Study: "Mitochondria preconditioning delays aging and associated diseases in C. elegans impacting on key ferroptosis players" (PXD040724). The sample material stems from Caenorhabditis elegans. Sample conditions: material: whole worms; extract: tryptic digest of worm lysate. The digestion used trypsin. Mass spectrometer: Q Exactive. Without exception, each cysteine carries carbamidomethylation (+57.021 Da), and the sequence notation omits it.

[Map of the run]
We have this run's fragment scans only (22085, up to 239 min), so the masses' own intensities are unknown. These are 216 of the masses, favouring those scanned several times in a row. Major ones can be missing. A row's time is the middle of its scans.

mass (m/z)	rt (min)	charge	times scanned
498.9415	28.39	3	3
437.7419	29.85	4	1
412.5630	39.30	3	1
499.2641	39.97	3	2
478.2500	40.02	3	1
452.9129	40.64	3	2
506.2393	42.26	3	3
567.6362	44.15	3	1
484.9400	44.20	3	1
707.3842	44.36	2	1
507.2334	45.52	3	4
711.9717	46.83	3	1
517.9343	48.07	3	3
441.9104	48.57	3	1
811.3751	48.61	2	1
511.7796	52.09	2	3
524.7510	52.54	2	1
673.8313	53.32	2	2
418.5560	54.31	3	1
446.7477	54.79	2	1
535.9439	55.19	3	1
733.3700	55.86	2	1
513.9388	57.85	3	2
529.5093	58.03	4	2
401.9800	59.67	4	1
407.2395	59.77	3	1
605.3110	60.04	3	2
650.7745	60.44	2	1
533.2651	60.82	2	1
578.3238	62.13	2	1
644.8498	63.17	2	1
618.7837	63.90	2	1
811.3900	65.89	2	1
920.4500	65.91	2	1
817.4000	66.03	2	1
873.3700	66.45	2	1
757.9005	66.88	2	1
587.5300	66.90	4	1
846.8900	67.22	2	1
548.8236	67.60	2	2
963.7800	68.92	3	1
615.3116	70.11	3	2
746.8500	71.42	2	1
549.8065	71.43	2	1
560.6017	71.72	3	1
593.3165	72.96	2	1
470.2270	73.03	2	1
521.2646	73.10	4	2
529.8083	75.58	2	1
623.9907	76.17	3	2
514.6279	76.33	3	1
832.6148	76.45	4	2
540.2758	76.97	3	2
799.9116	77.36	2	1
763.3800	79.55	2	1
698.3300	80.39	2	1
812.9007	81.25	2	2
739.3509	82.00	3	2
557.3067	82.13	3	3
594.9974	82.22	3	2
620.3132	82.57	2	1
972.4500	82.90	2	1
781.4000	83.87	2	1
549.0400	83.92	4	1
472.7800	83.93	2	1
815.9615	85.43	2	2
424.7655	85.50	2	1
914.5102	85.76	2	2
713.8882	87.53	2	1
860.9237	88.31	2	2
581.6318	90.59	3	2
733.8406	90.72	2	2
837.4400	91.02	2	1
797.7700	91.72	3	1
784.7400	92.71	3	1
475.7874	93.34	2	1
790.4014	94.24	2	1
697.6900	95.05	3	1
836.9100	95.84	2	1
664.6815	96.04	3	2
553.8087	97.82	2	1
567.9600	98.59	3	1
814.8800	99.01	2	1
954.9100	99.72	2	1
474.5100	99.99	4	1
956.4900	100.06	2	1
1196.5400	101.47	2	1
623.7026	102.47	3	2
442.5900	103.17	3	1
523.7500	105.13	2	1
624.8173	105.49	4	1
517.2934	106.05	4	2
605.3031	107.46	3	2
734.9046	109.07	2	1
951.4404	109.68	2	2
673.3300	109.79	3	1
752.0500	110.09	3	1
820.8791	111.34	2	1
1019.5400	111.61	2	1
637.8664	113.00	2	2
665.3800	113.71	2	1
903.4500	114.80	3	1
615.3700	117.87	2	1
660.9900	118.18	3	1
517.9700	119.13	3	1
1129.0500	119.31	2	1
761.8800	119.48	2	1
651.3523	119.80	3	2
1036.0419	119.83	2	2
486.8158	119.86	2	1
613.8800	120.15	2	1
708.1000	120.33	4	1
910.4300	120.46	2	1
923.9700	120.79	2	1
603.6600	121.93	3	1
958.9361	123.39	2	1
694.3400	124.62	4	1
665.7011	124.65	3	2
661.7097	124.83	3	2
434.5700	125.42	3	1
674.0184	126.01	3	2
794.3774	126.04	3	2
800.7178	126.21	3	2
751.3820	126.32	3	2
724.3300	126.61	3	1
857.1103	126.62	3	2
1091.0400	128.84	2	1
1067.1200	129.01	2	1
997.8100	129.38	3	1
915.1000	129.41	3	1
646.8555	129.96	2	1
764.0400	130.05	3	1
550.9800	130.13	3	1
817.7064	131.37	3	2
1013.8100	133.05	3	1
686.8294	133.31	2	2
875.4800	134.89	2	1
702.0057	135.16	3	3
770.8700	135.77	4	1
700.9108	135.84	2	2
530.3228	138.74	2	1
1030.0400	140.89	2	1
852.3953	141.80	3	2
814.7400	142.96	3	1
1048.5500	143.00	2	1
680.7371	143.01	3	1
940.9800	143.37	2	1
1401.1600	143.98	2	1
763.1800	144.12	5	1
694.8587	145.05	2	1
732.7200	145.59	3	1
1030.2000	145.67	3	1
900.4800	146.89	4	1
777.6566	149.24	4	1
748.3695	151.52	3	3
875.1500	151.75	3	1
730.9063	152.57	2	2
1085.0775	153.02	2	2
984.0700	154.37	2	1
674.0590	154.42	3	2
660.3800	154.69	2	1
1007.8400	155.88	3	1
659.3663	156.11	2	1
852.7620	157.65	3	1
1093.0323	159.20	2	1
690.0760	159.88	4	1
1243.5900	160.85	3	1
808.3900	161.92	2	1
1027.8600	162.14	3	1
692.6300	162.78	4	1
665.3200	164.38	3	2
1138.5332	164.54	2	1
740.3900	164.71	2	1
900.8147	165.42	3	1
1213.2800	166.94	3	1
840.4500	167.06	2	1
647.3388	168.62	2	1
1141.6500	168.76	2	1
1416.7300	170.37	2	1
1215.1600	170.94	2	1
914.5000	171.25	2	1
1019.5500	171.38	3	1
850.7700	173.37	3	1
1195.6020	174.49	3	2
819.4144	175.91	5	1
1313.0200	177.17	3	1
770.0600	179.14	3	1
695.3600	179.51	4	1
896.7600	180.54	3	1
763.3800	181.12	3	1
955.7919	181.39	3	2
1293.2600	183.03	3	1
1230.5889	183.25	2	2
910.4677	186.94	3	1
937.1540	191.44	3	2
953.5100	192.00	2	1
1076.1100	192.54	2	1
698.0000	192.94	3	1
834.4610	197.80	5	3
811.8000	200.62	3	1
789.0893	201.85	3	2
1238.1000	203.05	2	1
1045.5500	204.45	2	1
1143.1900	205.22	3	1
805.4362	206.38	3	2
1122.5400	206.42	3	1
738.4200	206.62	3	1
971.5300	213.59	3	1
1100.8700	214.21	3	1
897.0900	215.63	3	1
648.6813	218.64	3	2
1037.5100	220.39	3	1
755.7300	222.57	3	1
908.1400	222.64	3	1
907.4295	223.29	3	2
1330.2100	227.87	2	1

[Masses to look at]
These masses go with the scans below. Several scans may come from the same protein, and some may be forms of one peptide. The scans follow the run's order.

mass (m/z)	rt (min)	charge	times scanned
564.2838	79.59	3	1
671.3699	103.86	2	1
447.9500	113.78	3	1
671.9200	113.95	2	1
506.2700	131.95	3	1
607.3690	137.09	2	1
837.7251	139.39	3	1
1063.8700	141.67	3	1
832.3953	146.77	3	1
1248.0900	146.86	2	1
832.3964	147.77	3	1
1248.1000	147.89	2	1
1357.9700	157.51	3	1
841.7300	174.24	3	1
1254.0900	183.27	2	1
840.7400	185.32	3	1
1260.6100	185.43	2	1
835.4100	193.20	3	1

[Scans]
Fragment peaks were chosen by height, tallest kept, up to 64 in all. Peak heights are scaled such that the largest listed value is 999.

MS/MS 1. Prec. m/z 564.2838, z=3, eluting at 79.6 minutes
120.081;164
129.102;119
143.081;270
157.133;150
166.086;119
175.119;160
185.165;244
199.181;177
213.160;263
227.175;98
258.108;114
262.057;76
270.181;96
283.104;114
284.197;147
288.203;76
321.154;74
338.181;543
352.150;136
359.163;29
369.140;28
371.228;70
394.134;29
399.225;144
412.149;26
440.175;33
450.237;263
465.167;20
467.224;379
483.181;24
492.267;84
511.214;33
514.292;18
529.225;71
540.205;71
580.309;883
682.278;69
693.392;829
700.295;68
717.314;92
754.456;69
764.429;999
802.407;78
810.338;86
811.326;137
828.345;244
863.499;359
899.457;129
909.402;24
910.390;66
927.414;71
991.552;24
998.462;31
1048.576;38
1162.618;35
Explained peaks:
ion	m/z
y1	175.12
y2	338.18
y3	467.22
y4	580.31
y5	693.39
y6	764.43
y7	863.50
y8	991.55
y9	1048.58
y10	1162.62
b2	143.08
b6	529.23
b8	700.30
b9	828.35
b10	927.41
y2-NH3	321.15
b6-H2O	511.21
b8-H2O	682.28
b9-H2O	810.34
b9-NH3	811.33
b10-H2O	909.40
b10-NH3	910.39
II-CO internal	199.18
II internal	227.18
AEG internal	258.11
VAI internal	284.20
Match: AAEGAENGQVAIIEYR, very high

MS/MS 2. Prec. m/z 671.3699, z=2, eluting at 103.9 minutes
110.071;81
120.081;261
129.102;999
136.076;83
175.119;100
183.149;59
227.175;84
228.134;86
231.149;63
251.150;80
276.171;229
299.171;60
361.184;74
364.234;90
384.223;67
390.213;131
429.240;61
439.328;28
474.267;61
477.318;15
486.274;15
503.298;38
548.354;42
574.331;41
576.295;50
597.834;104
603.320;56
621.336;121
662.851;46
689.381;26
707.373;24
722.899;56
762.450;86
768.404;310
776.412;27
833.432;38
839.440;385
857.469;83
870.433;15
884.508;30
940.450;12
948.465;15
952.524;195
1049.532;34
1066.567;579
Explained peaks:
ion	m/z
y1	175.12
y3	361.18
y4	474.27
y5	621.34
y6	768.40
y7	839.44
y8	952.52
y9	1066.57
y10²⁺	597.83
b2	276.17
b3	390.21
b4	503.30
b5	574.33
y5-H2O	603.32
y9-NH3	1049.53
b4-NH3	486.27
precursor-NH3²⁺	662.85
NL internal	228.13
NLA internal	299.17
imm(F)	120.08
Match: FKNLAFFIGER, very high
Probable second peptide in the scan: LHLIAVDVSNDGSLENSVK, charge 3, m/z 670.69; its peaks: b2 251.15, b3 364.23, b4 477.32, b5 548.35, y5 576.30, y6 689.38, b7 762.45, y7 776.41, y8 833.43, y9 948.47

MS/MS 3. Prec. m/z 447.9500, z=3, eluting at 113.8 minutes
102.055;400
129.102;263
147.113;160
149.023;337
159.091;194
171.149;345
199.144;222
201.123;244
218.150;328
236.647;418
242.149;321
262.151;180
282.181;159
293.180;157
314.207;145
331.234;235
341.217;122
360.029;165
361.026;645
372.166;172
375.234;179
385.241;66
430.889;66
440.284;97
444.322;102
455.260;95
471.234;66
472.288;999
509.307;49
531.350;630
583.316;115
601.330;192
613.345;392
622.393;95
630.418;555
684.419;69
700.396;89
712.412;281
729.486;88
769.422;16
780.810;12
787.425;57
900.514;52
Explained peaks:
ion	m/z
y1	147.11
y2	218.15
y3	331.23
y4	444.32
y5	531.35
y6	630.42
y7	729.49
b5	613.35
b6	712.41
y1-H2O	129.10
y2-NH3	201.12
y3-NH3	314.21
a6	684.42
QGW internal	372.17
SLLA internal	385.24
QGWV internal	471.23
imm(W)	159.09
Match: KIQGWVVSLLAK, high
Probable second peptide in the scan: VVLQLSVEPLSR, charge 3, m/z 447.27; its peaks: b2 199.14, y2 262.15, y3 375.23, b4 440.28, y4 472.29, y5 601.33, y6 700.40, y7 787.43, y8 900.51

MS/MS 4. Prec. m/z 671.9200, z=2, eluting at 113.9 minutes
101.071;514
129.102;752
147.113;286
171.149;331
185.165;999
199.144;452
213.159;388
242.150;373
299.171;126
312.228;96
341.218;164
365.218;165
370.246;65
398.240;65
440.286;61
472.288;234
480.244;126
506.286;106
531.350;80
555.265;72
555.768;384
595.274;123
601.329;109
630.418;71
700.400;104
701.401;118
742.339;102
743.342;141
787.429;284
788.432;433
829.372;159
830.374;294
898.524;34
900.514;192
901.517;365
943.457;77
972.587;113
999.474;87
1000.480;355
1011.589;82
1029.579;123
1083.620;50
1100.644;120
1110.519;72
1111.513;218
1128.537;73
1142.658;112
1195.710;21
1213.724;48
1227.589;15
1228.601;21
Explained peaks:
ion	m/z
y1	147.11
y5	531.35
y6	630.42
y9	972.59
y10	1100.64
y11	1213.72
b3	370.25
b8	898.52
b9	1011.59
b11	1195.71
y1-H2O	129.10
y10-NH3	1083.62
imm(Q)	101.07
Match: KIQGWVVSLLAK with an M+1 precursor, high

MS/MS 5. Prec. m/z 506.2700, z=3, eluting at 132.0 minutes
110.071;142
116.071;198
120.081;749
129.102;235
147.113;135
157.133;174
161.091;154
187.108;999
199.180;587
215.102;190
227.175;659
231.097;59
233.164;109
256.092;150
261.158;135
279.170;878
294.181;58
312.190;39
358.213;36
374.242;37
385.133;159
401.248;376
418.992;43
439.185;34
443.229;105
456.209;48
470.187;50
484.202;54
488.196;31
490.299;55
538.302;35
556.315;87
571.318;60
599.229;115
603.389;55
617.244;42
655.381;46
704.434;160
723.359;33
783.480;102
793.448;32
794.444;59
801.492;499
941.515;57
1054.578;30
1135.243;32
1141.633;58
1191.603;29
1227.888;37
Explained peaks:
ion	m/z
y1	147.11
y4	490.30
y5	603.39
y6	704.43
y7	801.49
y7²⁺	401.25
b2	215.10
b5	488.20
b6	617.24
y1-H2O	129.10
y7-H2O	783.48
b5-H2O	470.19
b6-H2O	599.23
a2	187.11
PTL-H2O internal	294.18
PTL internal	312.19
LML internal	358.21
PTLM internal	443.23
PTLML internal	556.32
PTLMLV internal	655.38
Match: DVDGTEVPTLMLVK, very high

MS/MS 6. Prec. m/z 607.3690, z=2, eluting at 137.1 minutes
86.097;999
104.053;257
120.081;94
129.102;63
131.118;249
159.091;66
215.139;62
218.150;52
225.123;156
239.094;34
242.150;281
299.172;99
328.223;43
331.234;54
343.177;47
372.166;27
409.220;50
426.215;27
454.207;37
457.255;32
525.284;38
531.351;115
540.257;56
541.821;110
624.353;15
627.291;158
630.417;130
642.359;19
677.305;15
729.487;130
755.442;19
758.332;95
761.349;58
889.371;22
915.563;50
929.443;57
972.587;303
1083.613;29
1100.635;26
Compared with scan 3, the neutral mass is about 128.10 Da lighter. Shared peaks include scan 3's y2, y3, y5, y6 and y7.
Explained peaks:
ion	m/z
y2	218.15
y3	331.23
y5	531.35
y6	630.42
y7	729.49
y8	915.56
y9	972.59
b2	242.15
b3	299.17
y1-H2O	129.10
y10-NH3	1083.61
y10-H2O²⁺	541.82
b2-NH3	225.12
GWV internal	343.18
QGW internal	372.17
imm(L/I)	86.10
imm(W)	159.09
Match: IQGWVVSLLAK, very high

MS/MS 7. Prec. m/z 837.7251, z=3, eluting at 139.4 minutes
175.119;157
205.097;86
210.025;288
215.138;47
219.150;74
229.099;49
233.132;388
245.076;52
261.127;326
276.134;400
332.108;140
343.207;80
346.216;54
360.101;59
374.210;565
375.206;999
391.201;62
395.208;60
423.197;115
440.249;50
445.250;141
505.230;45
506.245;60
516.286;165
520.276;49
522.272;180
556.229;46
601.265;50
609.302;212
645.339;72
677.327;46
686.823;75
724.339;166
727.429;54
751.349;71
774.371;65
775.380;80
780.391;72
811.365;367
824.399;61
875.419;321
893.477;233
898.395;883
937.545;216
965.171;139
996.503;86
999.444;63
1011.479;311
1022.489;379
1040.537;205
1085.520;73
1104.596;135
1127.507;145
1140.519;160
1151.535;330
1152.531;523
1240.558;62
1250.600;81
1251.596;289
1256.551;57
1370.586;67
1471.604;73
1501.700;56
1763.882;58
Explained peaks:
ion	m/z
y3	375.21
y4	522.27
y5	609.30
y6	724.34
y7	811.37
y8	898.40
y9	1011.48
y9²⁺	506.25
y10	1140.52
y12	1370.59
y13	1471.60
b2	261.13
b3	374.21
b6	780.39
b7	893.48
b8	1040.54
b11-H2O²⁺	677.33
a2	233.13
a3	346.22
PM internal	229.10
DE internal	245.08
TDD internal	332.11
DDE internal	360.10
IYKD internal	520.28
Match: M(ox)LIYKDIFTDDELSSDSFPMK, very high

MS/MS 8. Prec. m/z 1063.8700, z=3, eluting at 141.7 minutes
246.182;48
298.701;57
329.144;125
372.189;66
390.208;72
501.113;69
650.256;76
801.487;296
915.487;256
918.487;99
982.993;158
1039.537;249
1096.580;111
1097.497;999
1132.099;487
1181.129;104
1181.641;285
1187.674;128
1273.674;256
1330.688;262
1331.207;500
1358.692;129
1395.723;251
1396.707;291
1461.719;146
Explained peaks:
ion	m/z
y2	246.18
y7	801.49
y11	1187.67
y16²⁺	918.49
y17²⁺	982.99
y18²⁺	1039.54
y21²⁺	1181.13
y23²⁺	1273.67
y24²⁺	1331.21
y25²⁺	1395.72
b4	329.14
Match: AAEGAEN(deam)GQVAIIEYRDVDGTEVPTLMLVK, very low

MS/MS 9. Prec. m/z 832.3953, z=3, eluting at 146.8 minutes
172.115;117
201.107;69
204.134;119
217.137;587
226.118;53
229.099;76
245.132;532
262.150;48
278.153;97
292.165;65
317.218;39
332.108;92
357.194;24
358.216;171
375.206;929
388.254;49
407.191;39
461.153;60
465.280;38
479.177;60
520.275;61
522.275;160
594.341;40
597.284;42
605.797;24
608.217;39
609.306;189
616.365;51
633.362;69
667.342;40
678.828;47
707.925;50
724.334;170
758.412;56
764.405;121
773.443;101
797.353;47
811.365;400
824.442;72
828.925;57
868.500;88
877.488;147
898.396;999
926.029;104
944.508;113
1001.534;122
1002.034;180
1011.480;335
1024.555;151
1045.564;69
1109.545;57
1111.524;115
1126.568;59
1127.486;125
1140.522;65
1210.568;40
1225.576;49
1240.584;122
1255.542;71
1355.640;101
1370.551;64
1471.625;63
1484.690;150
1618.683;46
Relative to scan 7, this peptide measures about 15.99 Da lighter. Shared peaks include scan 7's y4, y5, y6, y7, y8, y9, y10 and y13. Moved by the same mass: scan 7's b2 to 245.13, b3 to 358.22, b6 to 764.41, b7 to 877.49, b8 to 1024.56.
Explained peaks:
ion	m/z
y2	278.15
y3	375.21
y4	522.28
y5	609.31
y6	724.33
y7	811.37
y8	898.40
y9	1011.48
y10	1140.52
y11	1255.54
y13	1471.63
y14	1618.68
b2	245.13
b3	358.22
b6	764.41
b7	877.49
b8	1024.56
b11	1355.64
b12	1484.69
y3-H2O	357.19
a2	217.14
PM-CO internal	201.11
PM internal	229.10
YK internal	292.17
TDD internal	332.11
YKD internal	407.19
TDDE internal	461.15
FTDD internal	479.18
IYKD internal	520.28
Match: MLIYKDIFTDDELSSDSFPMK, very high

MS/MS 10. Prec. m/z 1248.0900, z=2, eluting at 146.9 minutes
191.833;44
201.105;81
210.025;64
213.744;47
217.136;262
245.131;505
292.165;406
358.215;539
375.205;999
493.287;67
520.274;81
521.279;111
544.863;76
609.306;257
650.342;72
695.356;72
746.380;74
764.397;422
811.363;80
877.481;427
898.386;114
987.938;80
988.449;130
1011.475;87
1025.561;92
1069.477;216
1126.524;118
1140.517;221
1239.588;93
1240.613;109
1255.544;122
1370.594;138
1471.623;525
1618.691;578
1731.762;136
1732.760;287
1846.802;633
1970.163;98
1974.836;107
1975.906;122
Same neutral mass as scan 9, in a different charge state and at about the same time. Recurring here: scan 9's y5, y7, y8, y9, y10, y11, y13 and y14.
Explained peaks:
ion	m/z
y3	375.21
y5	609.31
y7	811.36
y8	898.39
y9	1011.48
y10	1140.52
y11	1255.54
y13	1471.62
y14	1618.69
y15	1731.76
y16	1846.80
y17²⁺	987.94
y18²⁺	1069.48
b2	245.13
b3	358.22
b4	521.28
b6	764.40
b7	877.48
b10	1240.61
b6-H2O	746.38
a2	217.14
precursor-NH3²⁺	1239.59
YK internal	292.17
IYKD internal	520.27
Match: MLIYKDIFTDDELSSDSFPMK, very high

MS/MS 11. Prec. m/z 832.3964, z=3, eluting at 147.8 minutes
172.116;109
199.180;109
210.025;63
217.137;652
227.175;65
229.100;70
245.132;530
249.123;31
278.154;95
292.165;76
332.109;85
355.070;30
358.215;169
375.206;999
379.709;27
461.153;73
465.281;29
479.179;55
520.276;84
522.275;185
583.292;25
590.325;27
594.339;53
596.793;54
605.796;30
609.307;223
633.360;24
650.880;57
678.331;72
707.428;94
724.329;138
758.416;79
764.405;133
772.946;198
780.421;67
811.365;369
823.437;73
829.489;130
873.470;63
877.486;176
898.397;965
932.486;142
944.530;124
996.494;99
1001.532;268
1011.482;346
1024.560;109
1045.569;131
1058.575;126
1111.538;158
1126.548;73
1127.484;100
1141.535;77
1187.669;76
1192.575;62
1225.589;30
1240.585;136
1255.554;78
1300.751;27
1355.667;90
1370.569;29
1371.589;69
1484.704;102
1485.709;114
Same neutral mass as scan 10, at another charge. Recurring here: that scan's b6, b7, y3, y5, y7, y8, y9 and y11.
Explained peaks:
ion	m/z
y2	278.15
y3	375.21
y4	522.28
y5	609.31
y6	724.33
y7	811.37
y8	898.40
y9	1011.48
y11	1255.55
y12	1370.57
b2	245.13
b3	358.22
b6	764.41
b7	877.49
b8	1024.56
b11	1355.67
b11²⁺	678.33
b12	1484.70
a2	217.14
LI-CO internal	199.18
LI internal	227.18
PM internal	229.10
FT internal	249.12
YK internal	292.17
TDD internal	332.11
TDDE internal	461.15
FTDD internal	479.18
IYKD internal	520.28
b12 isotope	1485.71
Match: MLIYKDIFTDDELSSDSFPMK, very high

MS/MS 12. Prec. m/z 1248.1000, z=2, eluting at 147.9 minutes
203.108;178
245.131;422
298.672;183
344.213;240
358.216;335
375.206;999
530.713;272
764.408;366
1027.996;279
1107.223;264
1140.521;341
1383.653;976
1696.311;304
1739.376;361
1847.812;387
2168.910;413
The same neutral mass as scan 11, in a different charge state and at about the same time. Shared peaks include that scan's b2, b3, b6 and y3.
Explained peaks:
ion	m/z
y3	375.21
y10	1140.52
b2	245.13
b3	358.22
b6	764.41
Match: MLIYKDIFTDDELSSDSFPMK, high

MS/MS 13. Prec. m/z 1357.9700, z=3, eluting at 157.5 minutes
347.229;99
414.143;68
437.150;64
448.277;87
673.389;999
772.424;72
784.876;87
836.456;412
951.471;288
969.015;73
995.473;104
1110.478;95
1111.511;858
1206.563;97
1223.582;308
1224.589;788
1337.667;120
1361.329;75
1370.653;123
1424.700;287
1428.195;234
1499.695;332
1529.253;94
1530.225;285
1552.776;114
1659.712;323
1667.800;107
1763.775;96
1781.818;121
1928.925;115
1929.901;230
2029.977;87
Explained peaks:
ion	m/z
y3	347.23
y4	448.28
y6	673.39
y7	836.46
y8	951.47
y9	1111.51
y10	1224.59
y11	1337.67
y12	1424.70
y13	1552.78
y14	1667.80
y15	1781.82
y16	1928.93
y33²⁺	1929.90
b9	995.47
b10	1110.48
b11	1223.58
b12	1370.65
b13	1499.70
b14	1659.71
y26-NH3²⁺	1530.23
b11-NH3	1206.56
FEC internal	437.15
Match: VLSCQNGHVDIFECPSSLVFNDQSLICDYPQTSLK with an M+1 precursor, high; VLSCQNGHVDIFECPSSLVFN(deam)DQSLICDYPQTSLK, very low

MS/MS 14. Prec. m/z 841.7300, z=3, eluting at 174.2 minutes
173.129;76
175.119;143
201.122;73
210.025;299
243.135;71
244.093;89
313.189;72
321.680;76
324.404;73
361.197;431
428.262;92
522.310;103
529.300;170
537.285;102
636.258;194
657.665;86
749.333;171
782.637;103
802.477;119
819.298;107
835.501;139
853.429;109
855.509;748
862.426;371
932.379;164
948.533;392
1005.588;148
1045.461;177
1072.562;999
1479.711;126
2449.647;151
Explained peaks:
ion	m/z
y1	175.12
y2	361.20
y4	636.26
y5	749.33
y6	862.43
y8	1072.56
b7	819.30
b8	932.38
b9	1045.46
NE internal	244.09
Match: IM(ox)DCPADLIYNEPLLICDWR, high

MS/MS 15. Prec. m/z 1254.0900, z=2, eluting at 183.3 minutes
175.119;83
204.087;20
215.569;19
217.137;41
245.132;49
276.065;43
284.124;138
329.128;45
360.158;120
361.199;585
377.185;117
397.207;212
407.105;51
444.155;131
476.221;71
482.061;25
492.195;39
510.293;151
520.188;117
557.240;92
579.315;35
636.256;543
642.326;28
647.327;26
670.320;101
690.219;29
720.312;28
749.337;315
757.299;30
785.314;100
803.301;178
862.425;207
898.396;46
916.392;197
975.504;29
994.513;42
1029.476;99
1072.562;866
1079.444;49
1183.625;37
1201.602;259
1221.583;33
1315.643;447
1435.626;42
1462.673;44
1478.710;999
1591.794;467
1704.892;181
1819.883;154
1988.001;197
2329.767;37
Against scan 14, this peptide measures about 16.00 Da lighter. Shared peaks include that scan's y1, y2, y4, y5, y6 and y8. Shifted by that mass: scan 14's b7 to 803.30, b8 to 916.39, b9 to 1029.48.
Explained peaks:
ion	m/z
y1	175.12
y2	361.20
y3	476.22
y4	636.26
y5	749.34
y6	862.43
y7	975.50
y8	1072.56
y9	1201.60
y10	1315.64
y11	1478.71
y12	1591.79
y13	1704.89
y16	1988.00
b2	245.13
b3	360.16
b4	520.19
b7	803.30
b8	916.39
b9	1029.48
b12	1435.63
a2	217.14
a4	492.20
DC internal	276.07
PAD internal	284.12
CPA internal	329.13
PADL internal	397.21
MDC internal	407.11
DCPA internal	444.16
PADLI internal	510.29
Match: IMDCPADLIYNEPLLICDWR, very high

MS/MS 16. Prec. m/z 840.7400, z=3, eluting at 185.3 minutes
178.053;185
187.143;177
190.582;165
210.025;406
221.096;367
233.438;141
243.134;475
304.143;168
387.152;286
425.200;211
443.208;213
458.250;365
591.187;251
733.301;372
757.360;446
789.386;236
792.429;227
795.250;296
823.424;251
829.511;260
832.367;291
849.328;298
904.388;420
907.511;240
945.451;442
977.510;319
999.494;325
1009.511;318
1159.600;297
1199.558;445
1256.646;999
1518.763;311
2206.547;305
Explained peaks:
ion	m/z
y3	458.25
y5	733.30
y6	832.37
y7	945.45
y9	1159.60
y10	1256.65
b8	904.39
Match: IM(ox)DCPASLVFNPTILVCDWPR, high

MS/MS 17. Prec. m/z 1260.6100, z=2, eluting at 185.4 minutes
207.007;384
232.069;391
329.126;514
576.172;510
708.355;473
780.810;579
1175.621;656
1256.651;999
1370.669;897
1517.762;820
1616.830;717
Explained peaks:
ion	m/z
y10	1256.65
y11	1370.67
y12	1517.76
y13	1616.83
CPA internal	329.13
Match: IM(ox)DCPASLVFNPTILVCDWPR, low

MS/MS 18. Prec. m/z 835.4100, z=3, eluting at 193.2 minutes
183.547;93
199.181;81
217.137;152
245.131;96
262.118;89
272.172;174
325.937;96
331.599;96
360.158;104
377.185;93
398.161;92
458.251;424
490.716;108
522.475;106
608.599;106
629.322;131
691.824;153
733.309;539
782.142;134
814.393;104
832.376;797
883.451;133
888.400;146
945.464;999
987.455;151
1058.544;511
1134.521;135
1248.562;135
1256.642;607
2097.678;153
Compared with scan 16, this peptide measures about 15.99 Da lighter. Recurring here: scan 16's y3, y5, y6, y7 and y10. Shifted by that mass: that scan's b8 to 888.40.
Explained peaks:
ion	m/z
y2	272.17
y3	458.25
y5	733.31
y6	832.38
y7	945.46
y8	1058.54
y10	1256.64
b2	245.13
b3	360.16
b8	888.40
b9	987.46
b10	1134.52
b11	1248.56
a2	217.14
FN internal	262.12
Match: IMDCPASLVFNPTILVCDWPR, very high

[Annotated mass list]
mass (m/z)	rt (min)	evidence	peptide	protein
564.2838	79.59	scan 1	AAEGAENGQVAIIEYR	tct-1
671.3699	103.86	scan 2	FKNLAFFIGER	tct-1
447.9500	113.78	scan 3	KIQGWVVSLLAK	tct-1
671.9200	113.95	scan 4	KIQGWVVSLLAK with an M+1 precursor	tct-1
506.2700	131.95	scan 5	DVDGTEVPTLMLVK	tct-1
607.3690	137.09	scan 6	IQGWVVSLLAK	tct-1
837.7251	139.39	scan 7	M(ox)LIYKDIFTDDELSSDSFPMK	tct-1
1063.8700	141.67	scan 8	AAEGAEN(deam)GQVAIIEYRDVDGTEVPTLMLVK (only a guess)	tct-1, if the peptide is right
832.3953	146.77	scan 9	MLIYKDIFTDDELSSDSFPMK	tct-1
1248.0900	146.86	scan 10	MLIYKDIFTDDELSSDSFPMK	tct-1
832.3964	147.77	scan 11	MLIYKDIFTDDELSSDSFPMK	tct-1
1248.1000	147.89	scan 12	MLIYKDIFTDDELSSDSFPMK	tct-1
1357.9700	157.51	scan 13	VLSCQNGHVDIFECPSSLVFNDQSLICDYPQTSLK with an M+1 precursor	cpg-2
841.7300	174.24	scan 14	IM(ox)DCPADLIYNEPLLICDWR	cpg-2
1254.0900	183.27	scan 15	IMDCPADLIYNEPLLICDWR	cpg-2
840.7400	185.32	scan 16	IM(ox)DCPASLVFNPTILVCDWPR	cpg-2
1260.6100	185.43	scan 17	IM(ox)DCPASLVFNPTILVCDWPR (uncertain)	cpg-2, if the peptide is right
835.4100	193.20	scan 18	IMDCPASLVFNPTILVCDWPR	cpg-2

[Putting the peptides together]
- Scans 1, 2, 3, 4, 5, 6, 7, 9, 10, 11 and 12: 6 peptides of Translationally-controlled tumor protein homolog (tct-1, Q93573). These scans cover residues 1-21, 119-130 and 133-173 of its 181 residues. Scan 8 may belong here too.
- Scans 13, 14, 15, 16 and 18: 3 peptides of Chondroitin proteoglycan-2 (cpg-2, P41996). These scans cover residues 51-70, 274-294 and 419-453 of its 524 residues. Scan 17 may belong here too.